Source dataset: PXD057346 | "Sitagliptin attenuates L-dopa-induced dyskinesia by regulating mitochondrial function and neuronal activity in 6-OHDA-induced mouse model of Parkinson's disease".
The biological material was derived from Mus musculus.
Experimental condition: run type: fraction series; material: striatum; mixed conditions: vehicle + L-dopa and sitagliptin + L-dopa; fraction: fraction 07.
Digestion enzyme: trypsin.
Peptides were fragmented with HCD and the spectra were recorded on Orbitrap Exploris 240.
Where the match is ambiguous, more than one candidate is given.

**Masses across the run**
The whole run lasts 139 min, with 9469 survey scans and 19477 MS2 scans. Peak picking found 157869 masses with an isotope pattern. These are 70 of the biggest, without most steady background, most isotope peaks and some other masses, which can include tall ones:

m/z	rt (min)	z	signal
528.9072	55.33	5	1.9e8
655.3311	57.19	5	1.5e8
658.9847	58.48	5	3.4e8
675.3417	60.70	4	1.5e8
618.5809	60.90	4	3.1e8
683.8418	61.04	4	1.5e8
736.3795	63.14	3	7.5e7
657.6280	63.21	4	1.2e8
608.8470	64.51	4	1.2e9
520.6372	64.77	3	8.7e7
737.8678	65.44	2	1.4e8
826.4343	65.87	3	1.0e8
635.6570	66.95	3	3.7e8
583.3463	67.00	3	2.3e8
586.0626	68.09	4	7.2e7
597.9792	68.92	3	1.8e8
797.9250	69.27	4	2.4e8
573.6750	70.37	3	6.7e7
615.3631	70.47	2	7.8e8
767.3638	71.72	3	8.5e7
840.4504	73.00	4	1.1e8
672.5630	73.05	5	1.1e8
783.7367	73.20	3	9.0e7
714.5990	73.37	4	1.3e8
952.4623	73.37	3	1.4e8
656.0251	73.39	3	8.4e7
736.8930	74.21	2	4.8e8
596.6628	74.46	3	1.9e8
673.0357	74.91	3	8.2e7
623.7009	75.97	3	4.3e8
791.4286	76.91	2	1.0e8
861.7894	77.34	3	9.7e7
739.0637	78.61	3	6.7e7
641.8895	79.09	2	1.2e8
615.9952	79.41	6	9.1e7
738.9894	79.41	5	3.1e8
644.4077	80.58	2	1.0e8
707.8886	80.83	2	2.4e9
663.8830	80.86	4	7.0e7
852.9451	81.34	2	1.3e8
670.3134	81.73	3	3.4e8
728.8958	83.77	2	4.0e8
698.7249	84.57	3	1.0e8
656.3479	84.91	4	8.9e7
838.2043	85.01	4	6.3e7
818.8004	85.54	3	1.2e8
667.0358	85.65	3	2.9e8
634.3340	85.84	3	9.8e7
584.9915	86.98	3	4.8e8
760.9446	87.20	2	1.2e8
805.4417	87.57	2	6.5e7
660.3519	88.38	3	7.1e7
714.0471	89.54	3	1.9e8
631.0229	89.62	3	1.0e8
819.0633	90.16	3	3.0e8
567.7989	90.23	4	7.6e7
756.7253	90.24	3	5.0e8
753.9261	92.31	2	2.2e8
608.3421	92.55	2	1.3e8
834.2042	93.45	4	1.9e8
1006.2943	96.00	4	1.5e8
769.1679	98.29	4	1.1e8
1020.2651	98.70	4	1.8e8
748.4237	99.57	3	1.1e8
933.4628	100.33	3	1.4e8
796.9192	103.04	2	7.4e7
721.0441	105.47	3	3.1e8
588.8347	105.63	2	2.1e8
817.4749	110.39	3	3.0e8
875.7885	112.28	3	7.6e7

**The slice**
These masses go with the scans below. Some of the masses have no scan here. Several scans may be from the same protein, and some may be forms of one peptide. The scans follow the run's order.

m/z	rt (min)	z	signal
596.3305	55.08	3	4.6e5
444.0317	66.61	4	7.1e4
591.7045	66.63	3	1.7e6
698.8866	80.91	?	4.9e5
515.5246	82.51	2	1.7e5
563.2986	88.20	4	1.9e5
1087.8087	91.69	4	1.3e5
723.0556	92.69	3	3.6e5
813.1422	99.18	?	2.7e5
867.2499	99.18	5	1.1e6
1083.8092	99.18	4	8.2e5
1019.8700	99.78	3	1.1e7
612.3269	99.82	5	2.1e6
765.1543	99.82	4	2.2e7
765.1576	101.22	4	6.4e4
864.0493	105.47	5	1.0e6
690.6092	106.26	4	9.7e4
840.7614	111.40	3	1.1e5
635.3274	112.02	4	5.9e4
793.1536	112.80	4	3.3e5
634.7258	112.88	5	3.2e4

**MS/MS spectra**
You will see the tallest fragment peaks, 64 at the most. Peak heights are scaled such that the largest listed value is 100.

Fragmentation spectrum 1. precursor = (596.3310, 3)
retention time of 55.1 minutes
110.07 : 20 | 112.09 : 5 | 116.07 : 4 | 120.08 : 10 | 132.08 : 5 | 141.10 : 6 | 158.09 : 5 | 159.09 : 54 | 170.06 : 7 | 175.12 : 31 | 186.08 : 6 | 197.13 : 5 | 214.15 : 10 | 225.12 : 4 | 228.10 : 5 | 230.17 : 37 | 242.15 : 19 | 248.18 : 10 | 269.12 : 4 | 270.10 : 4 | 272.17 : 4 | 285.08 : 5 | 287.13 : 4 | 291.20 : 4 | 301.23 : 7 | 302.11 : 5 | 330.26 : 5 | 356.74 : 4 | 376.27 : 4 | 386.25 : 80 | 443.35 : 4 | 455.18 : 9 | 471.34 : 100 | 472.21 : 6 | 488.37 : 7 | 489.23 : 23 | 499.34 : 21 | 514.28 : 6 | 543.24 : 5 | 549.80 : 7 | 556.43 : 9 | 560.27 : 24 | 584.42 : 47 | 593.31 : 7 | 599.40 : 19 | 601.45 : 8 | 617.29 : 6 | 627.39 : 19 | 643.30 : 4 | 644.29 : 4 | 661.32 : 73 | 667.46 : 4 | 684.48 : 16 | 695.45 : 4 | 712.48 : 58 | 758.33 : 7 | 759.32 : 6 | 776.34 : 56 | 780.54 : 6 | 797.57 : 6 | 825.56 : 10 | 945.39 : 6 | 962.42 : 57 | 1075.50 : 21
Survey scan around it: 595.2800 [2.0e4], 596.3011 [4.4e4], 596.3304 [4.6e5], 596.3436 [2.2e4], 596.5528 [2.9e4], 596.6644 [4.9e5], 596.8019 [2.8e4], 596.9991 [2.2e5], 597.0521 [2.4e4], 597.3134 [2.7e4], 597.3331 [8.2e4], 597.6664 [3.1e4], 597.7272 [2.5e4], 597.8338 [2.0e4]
Annotation: 175.12 (y(1) +R), 489.23 (y(4) +GQE), 560.27 (y(5) +A), 661.32 (y(6) +T), 776.34 (y(7) +D), 962.42 (y(8) +W), 1075.50 (y(9) +I), 471.34 (b(2) +IK(tmt)), 584.42 (b(3) +L), 712.48 (b(4) +Q), 356.74 (b(4)(2+)), 825.56 (b(5) +I), 158.09 (y(1)-NH3), 287.13 (y(2)-NH3), 472.21 (y(4)-NH3), 543.24 (y(5)-NH3), 643.30 (y(6)-H2O), 644.29 (y(6)-NH3), 758.33 (y(7)-H2O), 759.32 (y(7)-NH3), 945.39 (y(8)-NH3), 695.45 (b(4)-NH3), 443.35 (a(2)), 556.43 (a(3)), 684.48 (a(4)), 797.57 (a(5)), 186.08 (int. GQ), 214.15 (int. LQ-CO), 242.15 (int. LQ), 302.11 (int. WD), 599.40 (int. K(tmt)LQ), 112.09 (imm(R-NH3)), 159.09 (imm(W)), 230.17 (intact tag)
Rank 1: IK(tmt)LQIWDTAGQER (85%) or IK(tmt)IQLWDTAGQER (5%) or IK(tmt)LQLWDTAGQER (5%)

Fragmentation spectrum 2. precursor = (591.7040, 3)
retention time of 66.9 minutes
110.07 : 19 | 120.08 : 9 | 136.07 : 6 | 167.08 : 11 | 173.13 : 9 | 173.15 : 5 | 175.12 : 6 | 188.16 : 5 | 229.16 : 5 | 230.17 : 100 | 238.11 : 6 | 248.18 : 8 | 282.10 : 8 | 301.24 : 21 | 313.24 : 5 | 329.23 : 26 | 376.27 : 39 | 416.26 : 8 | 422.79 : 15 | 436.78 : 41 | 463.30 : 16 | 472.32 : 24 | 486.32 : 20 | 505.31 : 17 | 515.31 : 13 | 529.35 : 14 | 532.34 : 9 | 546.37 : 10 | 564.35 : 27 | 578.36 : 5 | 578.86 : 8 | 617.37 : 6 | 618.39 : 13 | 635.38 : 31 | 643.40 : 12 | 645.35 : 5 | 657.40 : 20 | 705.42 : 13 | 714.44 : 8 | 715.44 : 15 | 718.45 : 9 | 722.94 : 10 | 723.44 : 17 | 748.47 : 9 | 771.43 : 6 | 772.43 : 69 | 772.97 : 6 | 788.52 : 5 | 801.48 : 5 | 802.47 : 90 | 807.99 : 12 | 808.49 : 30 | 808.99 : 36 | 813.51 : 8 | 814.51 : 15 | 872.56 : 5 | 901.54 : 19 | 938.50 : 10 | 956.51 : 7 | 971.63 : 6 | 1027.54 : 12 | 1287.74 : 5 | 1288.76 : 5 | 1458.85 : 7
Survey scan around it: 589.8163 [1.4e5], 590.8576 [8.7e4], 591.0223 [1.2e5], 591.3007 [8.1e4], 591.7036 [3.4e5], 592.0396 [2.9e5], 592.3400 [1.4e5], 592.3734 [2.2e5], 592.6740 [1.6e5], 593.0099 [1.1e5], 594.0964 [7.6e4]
Annotation: 376.27 (y(1) +K(tmt)), 505.31 (y(2) +E), 618.39 (y(3) +L), 705.42 (y(4) +S), 802.47 (y(5) +P), 901.54 (y(6) +V), 722.94 (y(8)(2+) +WK(tmt)), 329.23 (b(1) +(tmt)-V), 515.31 (b(2) +W), 872.56 (b(3) +K(tmt)), 436.78 (b(3)(2+)), 971.63 (b(4) +V), 486.32 (b(4)(2+)), 578.36 (b(6)(2+) +PS), 301.24 (a(1)), 643.40 (int. WK(tmt)V), 230.17 (intact tag)
Rank 1: (tmt)-VWK(tmt)VPSLEK(tmt) (99%)

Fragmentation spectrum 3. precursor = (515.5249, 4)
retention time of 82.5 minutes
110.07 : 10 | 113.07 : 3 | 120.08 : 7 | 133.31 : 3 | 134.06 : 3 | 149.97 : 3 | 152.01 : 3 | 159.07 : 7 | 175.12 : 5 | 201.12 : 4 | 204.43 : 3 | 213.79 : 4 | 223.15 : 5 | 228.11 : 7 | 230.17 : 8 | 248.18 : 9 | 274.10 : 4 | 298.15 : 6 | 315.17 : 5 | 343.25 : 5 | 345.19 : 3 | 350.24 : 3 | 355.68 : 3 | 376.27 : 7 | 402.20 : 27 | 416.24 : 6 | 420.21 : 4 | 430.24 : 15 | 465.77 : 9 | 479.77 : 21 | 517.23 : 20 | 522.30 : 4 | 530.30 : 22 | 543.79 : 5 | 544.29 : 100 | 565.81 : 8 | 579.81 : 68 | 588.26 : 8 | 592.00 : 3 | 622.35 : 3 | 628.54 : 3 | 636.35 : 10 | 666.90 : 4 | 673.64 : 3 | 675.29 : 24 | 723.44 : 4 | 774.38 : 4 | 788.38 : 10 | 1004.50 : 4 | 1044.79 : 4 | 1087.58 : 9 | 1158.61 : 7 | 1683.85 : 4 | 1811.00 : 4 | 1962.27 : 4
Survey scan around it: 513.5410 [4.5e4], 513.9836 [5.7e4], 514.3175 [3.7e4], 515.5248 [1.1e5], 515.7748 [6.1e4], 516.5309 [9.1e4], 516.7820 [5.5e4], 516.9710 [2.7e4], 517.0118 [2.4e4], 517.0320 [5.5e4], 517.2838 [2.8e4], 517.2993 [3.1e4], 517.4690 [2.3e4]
Annotation: 175.12 (y(1) +R), 315.17 (y(3) +AS(-h2o)), 402.20 (y(4) +S), 517.23 (y(5) +D), 588.26 (y(6) +A), 675.29 (y(7) +S), 788.38 (y(8) +L), 345.19 (b(1) +(tmt)-D), 430.24 (b(6)(2+)), 479.77 (b(7)(2+) +V), 1087.58 (b(8) +E), 544.29 (b(8)(2+)), 1158.61 (b(9) +A), 579.81 (b(9)(2+)), 636.35 (b(10)(2+) +L), 298.15 (y(3)-NH3), 159.07 (int. SA), 201.12 (int. VT), 274.10 (int. SAD), 230.17 (intact tag)
Rank 1: (tmt)-DRVTSAVEALLSADSAS(-h2o)R (85%)

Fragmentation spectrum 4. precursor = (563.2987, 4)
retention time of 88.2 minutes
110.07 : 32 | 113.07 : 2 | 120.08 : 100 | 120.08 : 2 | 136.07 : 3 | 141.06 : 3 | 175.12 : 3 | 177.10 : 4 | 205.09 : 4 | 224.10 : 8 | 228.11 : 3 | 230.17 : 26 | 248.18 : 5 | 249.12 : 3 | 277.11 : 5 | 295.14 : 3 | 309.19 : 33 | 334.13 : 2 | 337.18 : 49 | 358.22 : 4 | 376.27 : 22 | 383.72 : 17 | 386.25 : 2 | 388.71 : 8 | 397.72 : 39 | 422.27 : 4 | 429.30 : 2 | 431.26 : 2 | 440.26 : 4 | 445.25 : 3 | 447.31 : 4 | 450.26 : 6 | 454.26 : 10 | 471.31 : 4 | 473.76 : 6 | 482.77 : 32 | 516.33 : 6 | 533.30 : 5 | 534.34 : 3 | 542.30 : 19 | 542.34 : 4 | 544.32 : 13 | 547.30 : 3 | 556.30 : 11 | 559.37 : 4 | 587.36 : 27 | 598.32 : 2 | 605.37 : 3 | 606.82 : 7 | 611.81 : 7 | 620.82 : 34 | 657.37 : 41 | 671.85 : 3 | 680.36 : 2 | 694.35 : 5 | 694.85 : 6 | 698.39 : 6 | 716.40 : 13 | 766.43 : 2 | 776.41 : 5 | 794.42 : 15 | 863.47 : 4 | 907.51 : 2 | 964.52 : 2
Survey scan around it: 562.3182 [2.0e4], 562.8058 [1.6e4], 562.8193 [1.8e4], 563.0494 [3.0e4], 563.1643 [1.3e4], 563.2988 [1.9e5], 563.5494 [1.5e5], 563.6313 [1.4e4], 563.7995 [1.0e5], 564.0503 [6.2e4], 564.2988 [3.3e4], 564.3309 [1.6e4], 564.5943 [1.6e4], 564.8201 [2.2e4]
Annotation: none
Rank 1: none found

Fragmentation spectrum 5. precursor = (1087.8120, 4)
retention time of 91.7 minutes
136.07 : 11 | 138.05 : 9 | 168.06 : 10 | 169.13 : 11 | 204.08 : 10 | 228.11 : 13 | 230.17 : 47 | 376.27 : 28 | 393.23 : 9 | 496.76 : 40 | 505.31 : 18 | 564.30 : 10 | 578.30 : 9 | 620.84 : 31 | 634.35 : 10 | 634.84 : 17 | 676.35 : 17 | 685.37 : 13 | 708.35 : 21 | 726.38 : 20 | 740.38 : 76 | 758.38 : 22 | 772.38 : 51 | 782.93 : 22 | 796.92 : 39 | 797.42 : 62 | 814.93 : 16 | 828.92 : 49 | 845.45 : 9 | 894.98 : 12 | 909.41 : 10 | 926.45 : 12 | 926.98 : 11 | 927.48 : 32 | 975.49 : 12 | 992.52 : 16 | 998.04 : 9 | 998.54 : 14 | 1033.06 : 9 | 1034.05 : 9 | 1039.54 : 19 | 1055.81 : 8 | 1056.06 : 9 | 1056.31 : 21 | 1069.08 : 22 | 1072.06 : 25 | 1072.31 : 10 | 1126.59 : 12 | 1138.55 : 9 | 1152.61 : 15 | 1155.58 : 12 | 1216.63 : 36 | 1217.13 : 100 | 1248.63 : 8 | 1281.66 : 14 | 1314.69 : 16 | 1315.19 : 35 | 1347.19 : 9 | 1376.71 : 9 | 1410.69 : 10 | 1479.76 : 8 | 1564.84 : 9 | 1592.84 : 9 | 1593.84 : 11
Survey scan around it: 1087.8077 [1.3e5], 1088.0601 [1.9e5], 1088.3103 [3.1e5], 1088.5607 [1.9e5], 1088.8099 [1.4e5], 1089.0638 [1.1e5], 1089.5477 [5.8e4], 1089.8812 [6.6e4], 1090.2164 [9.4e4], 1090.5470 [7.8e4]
Annotation: 376.27 (y(1) +K(tmt)), 505.31 (y(2) +E), 634.35 (y(3) +E), 797.42 (y(4) +Y), 926.45 (y(5) +E), 1039.54 (y(6) +L), 1152.61 (y(7) +L), 1281.66 (y(8) +E), 1410.69 (y(9) +E), 998.04 (y(12)(2+) +LNK(tmt)), 1069.08 (y(14)(2+) +AA), 1126.59 (y(15)(2+) +D), 1248.63 (y(17)(2+) +PM(ox)), 393.23 (b(1) +(tmt)-Y), 992.52 (b(6)), 496.76 (b(6)(2+)), 1155.58 (b(7) +Y), 578.30 (b(7)(2+)), 634.84 (b(8)(2+) +I), 708.35 (b(9)(2+) +M(ox)), 772.38 (b(10)(2+) +Q), 828.92 (b(11)(2+) +L), 926.98 (b(13)(2+) +PV), 1216.63 (y(17)-CH4SO(2+)), 975.49 (b(6)-NH3), 1138.55 (b(7)-NH3), 1479.76 (b(10)-CH4SO), 1592.84 (b(11)-CH4SO), 136.07 (imm(Y)), 230.17 (intact tag), 998.54 (y(12)(2+) 13C), 1217.13 (y(17)-CH4SO(2+) 13C), 1593.84 (b(11)-CH4SO 13C)
Rank 1: (tmt)-YTQRVDYIM(ox)QLPVPM(ox)DAALNK(tmt)EELLEYEEK(tmt) (99%)

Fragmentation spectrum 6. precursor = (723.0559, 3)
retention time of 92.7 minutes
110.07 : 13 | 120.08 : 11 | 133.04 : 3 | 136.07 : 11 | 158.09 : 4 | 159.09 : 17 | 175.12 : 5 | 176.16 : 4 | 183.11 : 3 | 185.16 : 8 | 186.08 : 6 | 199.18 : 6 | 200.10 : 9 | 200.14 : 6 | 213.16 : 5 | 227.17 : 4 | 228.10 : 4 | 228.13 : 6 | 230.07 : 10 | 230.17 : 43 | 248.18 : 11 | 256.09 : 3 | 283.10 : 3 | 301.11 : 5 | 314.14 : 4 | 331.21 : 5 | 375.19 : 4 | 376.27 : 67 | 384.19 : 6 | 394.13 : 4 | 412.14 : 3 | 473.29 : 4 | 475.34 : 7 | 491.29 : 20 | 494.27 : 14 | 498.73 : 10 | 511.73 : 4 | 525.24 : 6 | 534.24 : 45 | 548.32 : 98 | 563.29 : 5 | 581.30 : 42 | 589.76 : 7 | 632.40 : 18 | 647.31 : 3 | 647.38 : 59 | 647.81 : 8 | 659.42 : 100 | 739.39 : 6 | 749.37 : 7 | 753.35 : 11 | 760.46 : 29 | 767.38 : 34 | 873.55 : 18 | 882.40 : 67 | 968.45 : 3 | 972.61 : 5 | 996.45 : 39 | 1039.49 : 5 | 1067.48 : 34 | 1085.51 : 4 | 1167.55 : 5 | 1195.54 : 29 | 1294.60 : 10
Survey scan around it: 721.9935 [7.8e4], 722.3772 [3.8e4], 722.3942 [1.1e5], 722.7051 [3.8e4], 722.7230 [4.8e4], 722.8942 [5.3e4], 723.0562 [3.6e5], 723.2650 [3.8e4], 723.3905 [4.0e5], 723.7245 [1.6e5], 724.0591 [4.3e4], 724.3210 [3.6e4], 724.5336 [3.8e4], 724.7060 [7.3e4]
Annotation: 376.27 (y(1) +K(tmt)), 491.29 (y(2) +N(deam)), 548.32 (y(3) +G), 647.38 (y(4) +V), 760.46 (y(5) +L), 873.55 (y(6) +L), 972.61 (y(7) +V), 331.21 (b(1) +(tmt)-T), 494.27 (b(2) +Y), 581.30 (b(3) +S), 767.38 (b(4) +W), 882.40 (b(5) +D), 996.45 (b(6) +N), 1067.48 (b(7) +A), 1195.54 (b(8) +Q), 1294.60 (b(9) +V), 473.29 (y(2)-H2O), 563.29 (b(3)-H2O), 749.37 (b(4)-H2O), 739.39 (a(4)), 968.45 (a(6)), 1039.49 (a(7)), 1167.55 (a(8)), 158.09 (int. NA-CO), 185.16 (int. VL-CO), 186.08 (int. NA), 199.18 (int. LL-CO), 200.10 (int. AQ), 200.14 (int. QV-CO), 213.16 (int. VL), 227.17 (int. LL), 228.13 (int. QV), 230.07 (int. DN), 301.11 (int. DNA), 314.14 (int. NAQ), 136.07 (imm(Y)), 159.09 (imm(W)), 230.17 (intact tag)
Rank 1: (tmt)-TYSWDNAQVLLVGN(deam)K(tmt) (80%) or (tmt)-TYSWDNAQVILVGN(deam)K(tmt) (20%)

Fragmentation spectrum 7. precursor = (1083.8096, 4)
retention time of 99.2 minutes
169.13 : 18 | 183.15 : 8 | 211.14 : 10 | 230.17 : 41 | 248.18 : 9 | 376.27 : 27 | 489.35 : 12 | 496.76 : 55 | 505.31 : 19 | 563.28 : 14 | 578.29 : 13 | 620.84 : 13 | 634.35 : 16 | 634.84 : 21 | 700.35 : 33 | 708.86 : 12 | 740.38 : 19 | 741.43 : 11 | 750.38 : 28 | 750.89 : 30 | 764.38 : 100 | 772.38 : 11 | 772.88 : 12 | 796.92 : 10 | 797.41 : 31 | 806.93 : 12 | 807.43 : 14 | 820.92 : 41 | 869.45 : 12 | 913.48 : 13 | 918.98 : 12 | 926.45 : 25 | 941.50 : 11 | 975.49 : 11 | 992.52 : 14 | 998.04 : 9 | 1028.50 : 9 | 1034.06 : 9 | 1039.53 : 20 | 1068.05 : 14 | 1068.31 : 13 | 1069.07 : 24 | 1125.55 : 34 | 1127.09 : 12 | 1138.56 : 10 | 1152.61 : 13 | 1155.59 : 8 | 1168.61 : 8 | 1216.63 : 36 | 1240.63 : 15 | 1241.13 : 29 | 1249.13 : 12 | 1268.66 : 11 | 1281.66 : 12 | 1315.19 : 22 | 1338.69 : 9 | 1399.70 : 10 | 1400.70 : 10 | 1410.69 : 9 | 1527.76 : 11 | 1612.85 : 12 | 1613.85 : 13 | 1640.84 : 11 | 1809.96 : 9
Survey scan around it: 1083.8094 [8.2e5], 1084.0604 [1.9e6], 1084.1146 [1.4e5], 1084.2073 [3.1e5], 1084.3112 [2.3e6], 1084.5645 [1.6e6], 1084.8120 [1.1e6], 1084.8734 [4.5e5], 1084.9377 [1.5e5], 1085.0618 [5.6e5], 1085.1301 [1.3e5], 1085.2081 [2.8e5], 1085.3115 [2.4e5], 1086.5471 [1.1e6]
Relative to scan 5, the neutral mass is about 16.01 Da lighter. Recurring here: scan 5's y(4), y(5), y(6), y(7), y(8), y(9), y(12)(2+) and y(14)(2+). Moved by the same mass, divided by the ion's charge: that scan's b(9)(2+) to 700.35, b(10)(2+) to 764.38, b(11)(2+) to 820.92, b(13)(2+) to 918.98.
Annotation: 376.27 (y(1) +K(tmt)), 505.31 (y(2) +E), 634.35 (y(3) +E), 797.41 (y(4) +Y), 926.45 (y(5) +E), 1039.53 (y(6) +L), 1152.61 (y(7) +L), 1281.66 (y(8) +E), 1410.69 (y(9) +E), 941.50 (y(11)(2+) +NK(tmt)), 998.04 (y(12)(2+) +L), 1069.07 (y(14)(2+) +AA), 992.52 (b(6)), 496.76 (b(6)(2+)), 578.29 (b(7)(2+) +Y), 1268.66 (b(8) +I), 634.84 (b(8)(2+)), 1399.70 (b(9) +M), 700.35 (b(9)(2+)), 1527.76 (b(10) +Q), 764.38 (b(10)(2+)), 1640.84 (b(11) +L), 820.92 (b(11)(2+)), 869.45 (b(12)(2+) +P), 918.98 (b(13)(2+) +V), 975.49 (b(6)-NH3), 1138.56 (b(7)-NH3), 1612.85 (a(11)), 183.15 (int. LP-CO), 211.14 (int. LP), 230.17 (intact tag), 1400.70 (b(9) 13C), 1613.85 (a(11) 13C)
Rank 1: (tmt)-YTQRVDYIMQLPVPM(ox)DAALNK(tmt)EELLEYEEK(tmt) (99%)

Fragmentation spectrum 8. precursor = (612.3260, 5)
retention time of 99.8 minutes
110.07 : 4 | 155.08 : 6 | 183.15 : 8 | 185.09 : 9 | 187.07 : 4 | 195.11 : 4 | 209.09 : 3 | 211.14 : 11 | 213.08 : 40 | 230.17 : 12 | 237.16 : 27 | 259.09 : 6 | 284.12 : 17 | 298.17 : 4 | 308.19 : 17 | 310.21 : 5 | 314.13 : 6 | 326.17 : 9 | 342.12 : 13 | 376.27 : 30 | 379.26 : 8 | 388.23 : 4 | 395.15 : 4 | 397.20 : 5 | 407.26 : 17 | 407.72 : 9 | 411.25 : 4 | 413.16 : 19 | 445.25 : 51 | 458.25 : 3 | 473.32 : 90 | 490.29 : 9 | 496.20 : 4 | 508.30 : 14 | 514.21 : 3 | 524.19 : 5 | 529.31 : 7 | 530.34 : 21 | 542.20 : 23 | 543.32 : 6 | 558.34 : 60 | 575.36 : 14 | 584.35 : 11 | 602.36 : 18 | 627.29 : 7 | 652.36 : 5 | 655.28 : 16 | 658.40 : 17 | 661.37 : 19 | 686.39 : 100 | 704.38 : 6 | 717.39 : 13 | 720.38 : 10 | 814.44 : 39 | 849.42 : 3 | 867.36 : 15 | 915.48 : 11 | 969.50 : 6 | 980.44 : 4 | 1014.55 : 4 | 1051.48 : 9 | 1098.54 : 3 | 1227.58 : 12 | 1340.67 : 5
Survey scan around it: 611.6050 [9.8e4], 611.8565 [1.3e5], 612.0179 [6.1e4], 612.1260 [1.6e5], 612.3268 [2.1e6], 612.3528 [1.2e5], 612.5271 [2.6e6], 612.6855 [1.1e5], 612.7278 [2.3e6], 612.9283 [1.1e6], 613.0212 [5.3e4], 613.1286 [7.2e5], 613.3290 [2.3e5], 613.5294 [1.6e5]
Annotation: 376.27 (y(1) +K(tmt)), 473.32 (y(2) +P), 237.16 (y(2)(2+)), 602.36 (y(3) +E), 717.39 (y(4) +D), 814.44 (y(5) +P), 407.72 (y(5)(2+)), 915.48 (y(6) +T), 458.25 (y(6)(2+)), 1014.55 (y(7) +V), 661.37 (y(10)(2+) +PPL), 388.23 (b(2) +(tmt)-GT), 445.25 (b(3) +G), 558.34 (b(4) +L), 686.39 (b(5) +Q), 969.50 (b(8) +PGE), 1098.54 (b(9) +E), 1227.58 (b(10) +E), 1340.67 (b(11) +L), 584.35 (y(3)-H2O), 652.36 (y(10)-H2O(2+)), 530.34 (a(4)), 658.40 (a(5)), 155.08 (int. PG), 183.15 (int. LP-CO), 185.09 (int. PD-CO), 187.07 (int. GE), 195.11 (int. PP), 211.14 (int. LP), 213.08 (int. PD), 259.09 (int. EE), 284.12 (int. PGE), 298.17 (int. VTP), 308.19 (int. PPL), 310.21 (int. PLV), 314.13 (int. TPD), 326.17 (int. LPD), 342.12 (int. PDE), 397.20 (int. PDIA), 407.26 (int. PPLV), 411.25 (int. PLVT), 413.16 (int. PGEE), 508.30 (int. PPLVT), 542.20 (int. PGEEE), 655.28 (int. PGEEEL), 230.17 (intact tag)
Rank 1: (tmt)-GTGLQPGEEELPDIAPPLVTPDEPK(tmt) (99%)

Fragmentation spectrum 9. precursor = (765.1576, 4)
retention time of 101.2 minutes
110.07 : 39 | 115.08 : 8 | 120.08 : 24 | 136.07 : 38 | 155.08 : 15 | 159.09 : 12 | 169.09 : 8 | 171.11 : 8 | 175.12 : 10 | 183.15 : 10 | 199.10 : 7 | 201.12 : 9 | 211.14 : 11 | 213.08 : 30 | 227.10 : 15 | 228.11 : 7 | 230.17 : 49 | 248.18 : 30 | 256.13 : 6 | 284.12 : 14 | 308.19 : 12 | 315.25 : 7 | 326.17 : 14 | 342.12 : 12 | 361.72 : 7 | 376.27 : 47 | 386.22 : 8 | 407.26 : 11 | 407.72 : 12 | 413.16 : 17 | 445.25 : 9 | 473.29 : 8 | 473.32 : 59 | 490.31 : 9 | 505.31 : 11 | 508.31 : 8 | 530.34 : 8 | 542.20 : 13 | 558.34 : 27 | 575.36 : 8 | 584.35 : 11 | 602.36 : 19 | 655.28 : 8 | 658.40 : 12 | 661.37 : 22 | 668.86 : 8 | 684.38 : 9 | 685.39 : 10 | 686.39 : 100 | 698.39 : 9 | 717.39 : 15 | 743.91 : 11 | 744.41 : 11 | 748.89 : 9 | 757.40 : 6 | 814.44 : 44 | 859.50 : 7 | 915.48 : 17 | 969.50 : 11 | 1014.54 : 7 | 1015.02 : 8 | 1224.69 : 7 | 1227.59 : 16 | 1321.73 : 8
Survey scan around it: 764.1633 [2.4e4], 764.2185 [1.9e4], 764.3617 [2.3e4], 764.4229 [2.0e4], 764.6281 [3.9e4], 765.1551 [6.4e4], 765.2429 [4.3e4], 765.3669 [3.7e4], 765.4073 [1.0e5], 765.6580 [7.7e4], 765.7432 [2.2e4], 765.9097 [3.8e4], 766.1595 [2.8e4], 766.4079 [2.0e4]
Same neutral mass as scan 8, in a different charge state. Shared peaks include scan 8's y(1), y(2), y(3), y(4), y(5), y(5)(2+), y(6) and y(10)(2+).
Annotation: 376.27 (y(1) +K(tmt)), 473.32 (y(2) +P), 602.36 (y(3) +E), 717.39 (y(4) +D), 814.44 (y(5) +P), 407.72 (y(5)(2+)), 915.48 (y(6) +T), 1224.69 (y(9) +PLV), 1321.73 (y(10) +P), 661.37 (y(10)(2+)), 445.25 (b(3) +(tmt)-GTG), 558.34 (b(4) +L), 686.39 (b(5) +Q), 969.50 (b(8) +PGE), 1227.59 (b(10) +EE), 584.35 (y(3)-H2O), 530.34 (a(4)), 658.40 (a(5)), 155.08 (int. PG), 169.09 (int. AP), 171.11 (int. GL), 183.15 (int. LP-CO), 199.10 (int. TP), 201.12 (int. VT), 211.14 (int. LP), 213.08 (int. PD), 227.10 (int. EP), 284.12 (int. PGE), 308.19 (int. PPL), 326.17 (int. LPD), 342.12 (int. PDE), 407.26 (int. PPLV), 413.16 (int. PGEE), 508.31 (int. PPLVT), 542.20 (int. PGEEE), 655.28 (int. PGEEEL), 230.17 (intact tag)
Rank 1: (tmt)-GTGLQPGEEELPDIAPPLVTPDEPK(tmt) (99%)

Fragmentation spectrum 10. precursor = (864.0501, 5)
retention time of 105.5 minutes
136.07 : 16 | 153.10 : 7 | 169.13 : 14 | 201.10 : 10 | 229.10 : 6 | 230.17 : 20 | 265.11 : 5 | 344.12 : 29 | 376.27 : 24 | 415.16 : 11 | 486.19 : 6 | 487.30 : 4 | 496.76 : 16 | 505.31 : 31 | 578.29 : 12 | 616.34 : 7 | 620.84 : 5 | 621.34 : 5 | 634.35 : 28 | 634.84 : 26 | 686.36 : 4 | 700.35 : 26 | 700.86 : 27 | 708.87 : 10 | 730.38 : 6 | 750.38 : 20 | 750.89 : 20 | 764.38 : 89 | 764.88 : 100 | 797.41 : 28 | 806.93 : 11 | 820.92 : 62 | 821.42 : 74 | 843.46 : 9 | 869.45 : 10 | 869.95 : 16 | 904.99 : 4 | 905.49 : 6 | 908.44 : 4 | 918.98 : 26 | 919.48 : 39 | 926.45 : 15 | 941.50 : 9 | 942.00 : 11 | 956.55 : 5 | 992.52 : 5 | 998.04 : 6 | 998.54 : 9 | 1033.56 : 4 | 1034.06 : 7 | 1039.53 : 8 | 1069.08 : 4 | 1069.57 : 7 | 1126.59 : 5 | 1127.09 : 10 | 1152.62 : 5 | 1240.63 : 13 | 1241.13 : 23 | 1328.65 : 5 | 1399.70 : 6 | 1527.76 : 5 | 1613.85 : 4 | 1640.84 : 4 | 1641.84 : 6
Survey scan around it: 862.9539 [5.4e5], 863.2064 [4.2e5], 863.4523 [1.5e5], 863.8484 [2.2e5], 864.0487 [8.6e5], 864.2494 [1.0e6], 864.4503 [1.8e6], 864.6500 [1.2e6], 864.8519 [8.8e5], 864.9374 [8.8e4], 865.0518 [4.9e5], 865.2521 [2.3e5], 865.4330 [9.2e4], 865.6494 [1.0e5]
Against scan 7, this peptide measures about 16.00 Da lighter. The peaks in common include scan 7's y(3), y(4), y(5), y(6), y(7), y(11)(2+), y(12)(2+) and y(14)(2+).
Annotation: 376.27 (y(1) +K(tmt)), 505.31 (y(2) +E), 634.35 (y(3) +E), 797.41 (y(4) +Y), 926.45 (y(5) +E), 1039.53 (y(6) +L), 1152.62 (y(7) +L), 941.50 (y(11)(2+)), 998.04 (y(12)(2+) +L), 1033.56 (y(13)(2+) +A), 1069.08 (y(14)(2+) +A), 1126.59 (y(15)(2+) +D), 1240.63 (y(17)(2+) +PM), 992.52 (b(6)), 496.76 (b(6)(2+)), 578.29 (b(7)(2+) +Y), 634.84 (b(8)(2+) +I), 1399.70 (b(9) +M), 700.35 (b(9)(2+)), 1527.76 (b(10) +Q), 764.38 (b(10)(2+)), 1640.84 (b(11) +L), 820.92 (b(11)(2+)), 869.45 (b(12)(2+) +P), 918.98 (b(13)(2+) +V), 487.30 (y(2)-H2O), 616.34 (y(3)-H2O), 908.44 (y(5)-H2O), 201.10 (int. PM-CO), 229.10 (int. PM), 344.12 (int. PMD), 415.16 (int. PMDA), 486.19 (int. PMDAA), 730.38 (int. NK(tmt)EE), 136.07 (imm(Y)), 230.17 (intact tag), 700.86 (b(9)(2+) 13C), 764.88 (b(10)(2+) 13C), 821.42 (b(11)(2+) 13C), 869.95 (b(12)(2+) 13C), 919.48 (b(13)(2+) 13C), 942.00 (y(11)(2+) 13C), 998.54 (y(12)(2+) 13C), 1034.06 (y(13)(2+) 13C), 1069.57 (y(14)(2+) 13C), 1127.09 (y(15)(2+) 13C), 1241.13 (y(17)(2+) 13C), 1641.84 (b(11) 13C)
Rank 1: (tmt)-YTQRVDYIMQLPVPMDAALNK(tmt)EELLEYEEK(tmt) (99%)

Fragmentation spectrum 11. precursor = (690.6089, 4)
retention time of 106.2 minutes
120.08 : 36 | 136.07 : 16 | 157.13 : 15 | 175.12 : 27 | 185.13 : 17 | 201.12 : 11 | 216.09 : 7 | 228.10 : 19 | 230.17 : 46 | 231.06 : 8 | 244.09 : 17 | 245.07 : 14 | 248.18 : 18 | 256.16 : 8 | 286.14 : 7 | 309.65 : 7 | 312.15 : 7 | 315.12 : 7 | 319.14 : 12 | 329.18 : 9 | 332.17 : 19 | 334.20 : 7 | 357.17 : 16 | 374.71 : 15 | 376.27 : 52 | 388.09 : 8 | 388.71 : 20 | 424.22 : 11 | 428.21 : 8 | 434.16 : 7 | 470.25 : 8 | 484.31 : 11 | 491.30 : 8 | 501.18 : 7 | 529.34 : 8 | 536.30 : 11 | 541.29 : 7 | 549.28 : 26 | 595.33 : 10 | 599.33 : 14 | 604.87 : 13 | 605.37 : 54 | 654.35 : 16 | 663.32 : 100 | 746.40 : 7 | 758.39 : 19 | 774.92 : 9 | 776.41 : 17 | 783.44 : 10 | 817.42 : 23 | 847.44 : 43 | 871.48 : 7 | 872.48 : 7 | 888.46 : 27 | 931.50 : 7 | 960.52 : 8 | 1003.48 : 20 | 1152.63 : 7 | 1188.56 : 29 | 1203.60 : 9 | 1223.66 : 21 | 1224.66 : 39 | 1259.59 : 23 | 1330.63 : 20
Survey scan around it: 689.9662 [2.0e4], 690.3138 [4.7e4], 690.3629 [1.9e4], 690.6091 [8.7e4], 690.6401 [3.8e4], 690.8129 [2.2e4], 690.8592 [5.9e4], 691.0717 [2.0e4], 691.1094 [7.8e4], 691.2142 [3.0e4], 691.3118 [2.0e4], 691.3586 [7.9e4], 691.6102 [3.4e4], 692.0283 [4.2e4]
Annotation: 175.12 (y(1) +R), 529.34 (y(4) +QLL), 817.42 (y(6) +QC(cam)), 888.46 (y(7) +A), 1003.48 (y(8) +D), 1188.56 (y(10) +GQ), 1259.59 (y(11) +A), 1330.63 (y(12) +A), 549.28 (b(3) +(tmt)-ATM(ox)), 663.32 (b(4) +N), 776.41 (b(5) +L), 847.44 (b(6) +A), 960.52 (b(7) +L), 1203.60 (b(10) +AGD), 599.33 (b(4)-CH4SO), 758.39 (b(5)-H2O), 783.44 (b(6)-CH4SO), 244.09 (int. AGD), 256.16 (int. ALA), 286.14 (int. GDI), 315.12 (int. QDA), 357.17 (int. LAGD), 230.17 (intact tag)
Rank 1: (tmt)-ATM(ox)NLALAGDILAAGQDAQC(cam)QLLR (99%)

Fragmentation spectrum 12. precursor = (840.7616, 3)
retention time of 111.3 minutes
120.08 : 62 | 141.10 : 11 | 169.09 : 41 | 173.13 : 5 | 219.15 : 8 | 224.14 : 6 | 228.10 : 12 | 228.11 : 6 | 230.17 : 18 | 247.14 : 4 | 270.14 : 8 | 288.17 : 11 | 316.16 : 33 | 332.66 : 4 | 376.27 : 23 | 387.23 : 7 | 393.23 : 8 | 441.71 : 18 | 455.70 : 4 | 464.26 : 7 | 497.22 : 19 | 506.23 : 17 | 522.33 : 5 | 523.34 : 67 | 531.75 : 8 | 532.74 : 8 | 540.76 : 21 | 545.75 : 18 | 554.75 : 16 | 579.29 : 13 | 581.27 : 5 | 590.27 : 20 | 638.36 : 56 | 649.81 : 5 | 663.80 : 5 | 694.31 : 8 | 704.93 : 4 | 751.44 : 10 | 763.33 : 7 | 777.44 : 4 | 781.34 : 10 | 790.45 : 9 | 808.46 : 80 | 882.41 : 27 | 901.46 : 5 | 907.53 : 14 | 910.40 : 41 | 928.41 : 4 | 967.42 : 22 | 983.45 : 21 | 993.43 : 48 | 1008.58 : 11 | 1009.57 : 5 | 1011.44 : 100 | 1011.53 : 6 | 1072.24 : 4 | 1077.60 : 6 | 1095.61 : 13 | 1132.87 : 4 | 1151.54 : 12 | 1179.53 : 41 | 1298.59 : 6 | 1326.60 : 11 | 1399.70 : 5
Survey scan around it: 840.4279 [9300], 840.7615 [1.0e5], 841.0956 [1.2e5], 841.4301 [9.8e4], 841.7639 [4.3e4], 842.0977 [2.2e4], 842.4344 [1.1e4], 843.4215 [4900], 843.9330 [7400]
Annotation: none
Rank 1: not identified

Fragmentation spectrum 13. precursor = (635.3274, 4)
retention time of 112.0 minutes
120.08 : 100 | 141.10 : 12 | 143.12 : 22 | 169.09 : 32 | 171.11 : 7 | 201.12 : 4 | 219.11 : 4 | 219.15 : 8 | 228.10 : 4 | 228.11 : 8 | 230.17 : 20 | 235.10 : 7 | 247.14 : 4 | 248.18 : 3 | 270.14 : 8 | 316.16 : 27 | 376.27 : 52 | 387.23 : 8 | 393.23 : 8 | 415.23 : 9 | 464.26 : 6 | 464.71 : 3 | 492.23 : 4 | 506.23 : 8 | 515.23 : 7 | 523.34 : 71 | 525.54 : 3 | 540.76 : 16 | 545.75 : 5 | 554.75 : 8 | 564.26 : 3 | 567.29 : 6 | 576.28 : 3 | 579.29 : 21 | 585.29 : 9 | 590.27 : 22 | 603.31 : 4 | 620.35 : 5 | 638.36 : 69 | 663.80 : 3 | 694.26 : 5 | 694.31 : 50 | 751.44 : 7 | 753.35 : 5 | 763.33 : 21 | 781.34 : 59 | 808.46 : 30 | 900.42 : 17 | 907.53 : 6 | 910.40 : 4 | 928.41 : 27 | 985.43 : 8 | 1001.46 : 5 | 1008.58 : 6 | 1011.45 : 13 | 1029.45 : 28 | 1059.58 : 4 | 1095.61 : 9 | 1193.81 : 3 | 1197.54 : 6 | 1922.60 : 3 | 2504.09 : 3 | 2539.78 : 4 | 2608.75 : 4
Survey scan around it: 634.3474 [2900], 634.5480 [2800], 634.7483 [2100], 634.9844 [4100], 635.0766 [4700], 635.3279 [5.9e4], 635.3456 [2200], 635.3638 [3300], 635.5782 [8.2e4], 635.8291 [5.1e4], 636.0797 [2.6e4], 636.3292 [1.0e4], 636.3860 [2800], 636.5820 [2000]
Annotation: 376.27 (y(1) +K(tmt)), 523.34 (y(2) +F), 638.36 (y(3) +D), 751.44 (y(4) +I), 808.46 (y(5) +G), 907.53 (y(6) +V), 1008.58 (y(7) +T), 1095.61 (y(8) +S), 393.23 (b(1) +(tmt)-Y), 464.26 (b(2) +A), 579.29 (b(3) +D), 694.31 (b(4) +D), 781.34 (b(5) +S), 928.41 (b(6) +F), 1029.45 (b(7) +T), 1197.54 (b(9) +PA), 620.35 (y(3)-H2O), 763.33 (b(5)-H2O), 910.40 (b(6)-H2O), 1011.45 (b(7)-H2O), 753.35 (a(5)), 900.42 (a(6)), 1001.46 (a(7)), 141.10 (int. PA-CO), 143.12 (int. GI-CO), 169.09 (int. PA), 171.11 (int. GI), 201.12 (int. TV), 219.11 (int. AF), 219.15 (int. FV-CO), 235.10 (int. SF), 247.14 (int. FV), 270.14 (int. TPA), 316.16 (int. PAF), 415.23 (int. PAFV), 603.31 (int. PAFVST), 120.08 (imm(F)), 230.17 (intact tag)
Rank 1: (tmt)-YADDSFTPAFVSTVGIDFK(tmt) (99%)

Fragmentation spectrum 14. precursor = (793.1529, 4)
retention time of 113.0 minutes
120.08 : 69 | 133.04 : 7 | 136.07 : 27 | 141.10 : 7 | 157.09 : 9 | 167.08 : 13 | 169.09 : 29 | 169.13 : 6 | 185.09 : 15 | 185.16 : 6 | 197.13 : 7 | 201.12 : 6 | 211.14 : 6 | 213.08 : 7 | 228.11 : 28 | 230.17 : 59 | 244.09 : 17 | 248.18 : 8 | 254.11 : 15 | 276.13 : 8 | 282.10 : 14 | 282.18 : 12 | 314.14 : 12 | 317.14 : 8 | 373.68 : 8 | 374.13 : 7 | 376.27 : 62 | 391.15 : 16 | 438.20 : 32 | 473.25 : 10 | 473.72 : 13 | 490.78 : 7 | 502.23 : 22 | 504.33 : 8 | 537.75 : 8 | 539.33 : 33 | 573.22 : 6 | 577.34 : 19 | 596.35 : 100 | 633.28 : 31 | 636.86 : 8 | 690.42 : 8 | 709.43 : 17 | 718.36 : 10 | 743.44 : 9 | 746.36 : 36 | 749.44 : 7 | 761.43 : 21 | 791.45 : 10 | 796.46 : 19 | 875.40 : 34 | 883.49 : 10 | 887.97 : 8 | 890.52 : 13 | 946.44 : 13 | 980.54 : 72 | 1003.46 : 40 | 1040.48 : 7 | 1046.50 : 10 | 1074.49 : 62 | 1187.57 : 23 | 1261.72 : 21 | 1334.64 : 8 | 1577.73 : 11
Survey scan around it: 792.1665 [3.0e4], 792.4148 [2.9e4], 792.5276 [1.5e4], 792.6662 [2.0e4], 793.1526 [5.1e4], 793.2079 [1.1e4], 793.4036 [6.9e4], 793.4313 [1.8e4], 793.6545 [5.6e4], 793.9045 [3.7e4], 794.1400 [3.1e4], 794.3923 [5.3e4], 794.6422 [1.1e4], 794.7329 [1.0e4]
Annotation: 376.27 (y(1) +K(tmt)), 539.33 (y(2) +Y), 596.35 (y(3) +G), 709.43 (y(4) +L), 796.46 (y(5) +S), 883.49 (y(6) +S), 980.54 (y(7) +P), 490.78 (y(7)(2+)), 1261.72 (y(10) +PAL), 473.25 (b(2) +(tmt)-NE), 633.28 (b(3) +C(cam)), 746.36 (b(4) +L), 875.40 (b(5) +E), 946.44 (b(6) +A), 1003.46 (b(7) +G), 1074.49 (b(8) +A), 1187.57 (b(9) +L), 1334.64 (b(10) +F), 1577.73 (b(12) +QD), 718.36 (a(4)), 1046.50 (a(8)), 141.10 (int. PA-CO), 157.09 (int. PS-CO), 167.08 (int. PS-H2O), 169.09 (int. PA), 185.09 (int. PS), 201.12 (int. SL), 211.14 (int. LP), 213.08 (int. DP), 244.09 (int. QD), 276.13 (int. FQ), 282.18 (int. PAL), 391.15 (int. FQD), 120.08 (imm(F)), 133.04 (imm(C(cam))), 136.07 (imm(Y)), 230.17 (intact tag)
Rank 1: (tmt)-NEC(cam)LEAGALFQDPSFPALPSSLGYK(tmt) (99%)

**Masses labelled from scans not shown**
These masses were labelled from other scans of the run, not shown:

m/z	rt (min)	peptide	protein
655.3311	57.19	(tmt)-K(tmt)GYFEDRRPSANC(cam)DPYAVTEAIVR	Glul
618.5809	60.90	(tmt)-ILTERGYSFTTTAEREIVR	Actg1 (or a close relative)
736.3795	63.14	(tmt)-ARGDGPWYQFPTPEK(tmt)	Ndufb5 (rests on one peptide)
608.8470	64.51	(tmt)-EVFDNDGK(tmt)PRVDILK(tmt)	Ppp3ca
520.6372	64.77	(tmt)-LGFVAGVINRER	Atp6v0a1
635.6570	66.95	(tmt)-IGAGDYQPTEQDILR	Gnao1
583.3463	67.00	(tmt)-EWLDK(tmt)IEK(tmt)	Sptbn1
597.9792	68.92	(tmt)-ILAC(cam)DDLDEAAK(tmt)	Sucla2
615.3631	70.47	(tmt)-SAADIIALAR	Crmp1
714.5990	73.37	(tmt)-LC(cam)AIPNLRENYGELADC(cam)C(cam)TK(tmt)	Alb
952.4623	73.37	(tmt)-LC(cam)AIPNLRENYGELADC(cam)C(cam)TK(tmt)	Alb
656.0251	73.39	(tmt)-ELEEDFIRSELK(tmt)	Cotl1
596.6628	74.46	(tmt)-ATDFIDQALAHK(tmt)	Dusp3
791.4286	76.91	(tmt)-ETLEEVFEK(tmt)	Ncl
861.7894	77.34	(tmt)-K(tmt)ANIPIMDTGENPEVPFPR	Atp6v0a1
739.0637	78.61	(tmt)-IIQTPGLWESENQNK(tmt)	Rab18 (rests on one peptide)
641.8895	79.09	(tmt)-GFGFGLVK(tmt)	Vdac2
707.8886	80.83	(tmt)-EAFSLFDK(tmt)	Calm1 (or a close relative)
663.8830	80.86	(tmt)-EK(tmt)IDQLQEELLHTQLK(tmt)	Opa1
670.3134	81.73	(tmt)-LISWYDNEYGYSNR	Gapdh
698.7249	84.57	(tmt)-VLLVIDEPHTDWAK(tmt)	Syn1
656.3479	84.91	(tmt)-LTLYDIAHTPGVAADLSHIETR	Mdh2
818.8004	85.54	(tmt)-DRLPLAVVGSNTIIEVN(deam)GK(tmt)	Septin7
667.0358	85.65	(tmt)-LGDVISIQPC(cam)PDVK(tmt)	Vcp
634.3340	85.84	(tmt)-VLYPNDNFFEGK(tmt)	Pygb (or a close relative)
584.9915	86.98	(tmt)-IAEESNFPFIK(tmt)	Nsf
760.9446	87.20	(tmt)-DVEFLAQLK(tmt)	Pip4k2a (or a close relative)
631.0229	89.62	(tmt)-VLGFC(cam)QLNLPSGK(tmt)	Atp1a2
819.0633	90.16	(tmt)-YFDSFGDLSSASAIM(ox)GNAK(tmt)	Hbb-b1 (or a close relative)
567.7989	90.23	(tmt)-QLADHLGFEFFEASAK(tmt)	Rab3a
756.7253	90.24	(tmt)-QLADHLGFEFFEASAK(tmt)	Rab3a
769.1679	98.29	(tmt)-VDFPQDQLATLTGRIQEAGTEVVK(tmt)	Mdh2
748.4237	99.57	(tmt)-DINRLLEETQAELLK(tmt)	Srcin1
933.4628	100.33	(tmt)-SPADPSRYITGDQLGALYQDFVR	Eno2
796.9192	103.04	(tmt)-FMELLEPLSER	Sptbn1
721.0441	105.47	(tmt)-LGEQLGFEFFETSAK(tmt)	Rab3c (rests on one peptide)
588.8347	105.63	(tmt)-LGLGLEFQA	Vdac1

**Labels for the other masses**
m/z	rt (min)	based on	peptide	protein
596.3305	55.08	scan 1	IK(tmt)LQIWDTAGQER	Rab3a (or a close relative)
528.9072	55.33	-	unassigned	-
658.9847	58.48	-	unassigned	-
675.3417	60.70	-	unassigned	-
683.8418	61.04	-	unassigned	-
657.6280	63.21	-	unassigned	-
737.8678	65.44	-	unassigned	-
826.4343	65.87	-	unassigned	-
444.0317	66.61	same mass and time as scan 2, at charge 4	(tmt)-VWK(tmt)VPSLEK(tmt)	Preb
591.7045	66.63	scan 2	(tmt)-VWK(tmt)VPSLEK(tmt)	Preb
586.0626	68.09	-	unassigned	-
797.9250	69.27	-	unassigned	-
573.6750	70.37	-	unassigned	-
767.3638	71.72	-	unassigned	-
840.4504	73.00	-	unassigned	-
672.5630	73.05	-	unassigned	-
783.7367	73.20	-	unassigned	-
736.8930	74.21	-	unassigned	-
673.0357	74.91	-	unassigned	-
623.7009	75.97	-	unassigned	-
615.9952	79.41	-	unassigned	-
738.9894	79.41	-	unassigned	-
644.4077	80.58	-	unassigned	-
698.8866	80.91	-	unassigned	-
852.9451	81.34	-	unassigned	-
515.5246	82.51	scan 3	(tmt)-DRVTSAVEALLSADSAS(-h2o)R	Usp5
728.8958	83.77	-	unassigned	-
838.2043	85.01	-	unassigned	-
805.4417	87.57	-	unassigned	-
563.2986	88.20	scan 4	unassigned	-
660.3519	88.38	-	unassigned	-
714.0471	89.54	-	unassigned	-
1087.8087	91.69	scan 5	(tmt)-YTQRVDYIM(ox)QLPVPM(ox)DAALNK(tmt)EELLEYEEK(tmt)	Usp5
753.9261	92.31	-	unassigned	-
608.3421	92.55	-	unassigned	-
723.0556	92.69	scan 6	(tmt)-TYSWDNAQVLLVGN(deam)K(tmt) (I or L uncertain)	Rab3a (or a close relative)
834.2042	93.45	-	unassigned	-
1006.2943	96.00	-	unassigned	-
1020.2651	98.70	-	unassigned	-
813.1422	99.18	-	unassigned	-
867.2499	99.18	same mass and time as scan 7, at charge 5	(tmt)-YTQRVDYIMQLPVPM(ox)DAALNK(tmt)EELLEYEEK(tmt)	Usp5
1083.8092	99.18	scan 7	(tmt)-YTQRVDYIMQLPVPM(ox)DAALNK(tmt)EELLEYEEK(tmt)	Usp5
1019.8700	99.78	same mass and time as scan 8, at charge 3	(tmt)-GTGLQPGEEELPDIAPPLVTPDEPK(tmt)	Usp5
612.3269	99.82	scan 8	(tmt)-GTGLQPGEEELPDIAPPLVTPDEPK(tmt)	Usp5
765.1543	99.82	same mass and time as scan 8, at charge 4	(tmt)-GTGLQPGEEELPDIAPPLVTPDEPK(tmt)	Usp5
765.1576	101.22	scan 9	(tmt)-GTGLQPGEEELPDIAPPLVTPDEPK(tmt)	Usp5
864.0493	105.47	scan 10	(tmt)-YTQRVDYIMQLPVPMDAALNK(tmt)EELLEYEEK(tmt)	Usp5
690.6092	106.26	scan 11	(tmt)-ATM(ox)NLALAGDILAAGQDAQC(cam)QLLR	Preb
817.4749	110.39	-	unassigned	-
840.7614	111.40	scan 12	unassigned	-
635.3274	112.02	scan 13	(tmt)-YADDSFTPAFVSTVGIDFK(tmt)	Rab3a (or a close relative)
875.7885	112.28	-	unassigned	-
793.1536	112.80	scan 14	(tmt)-NEC(cam)LEAGALFQDPSFPALPSSLGYK(tmt)	Capn2
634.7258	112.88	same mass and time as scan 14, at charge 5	(tmt)-NEC(cam)LEAGALFQDPSFPALPSSLGYK(tmt)	Capn2

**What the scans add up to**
- Scans 1, 6 and 13: 3 peptides of Ras-related protein Rab-3A (Rab3a, P63011). These scans cover residues 42-60, 71-83 and 122-136 of its 220 residues. Each could also come from a close relative.
- Scans 2 and 11: 2 peptides of Guanine nucleotide-exchange factor SEC12 (Preb, Q9WUQ2). These scans cover residues 71-94 and 180-188 of its 417 residues.
- Scans 3, 5, 7, 8, 9 and 10: 3 peptides of Ubiquitin carboxyl-terminal hydrolase 5 (Usp5, P56399). These scans cover residues 145-162, 479-508 and 604-628 of its 858 residues.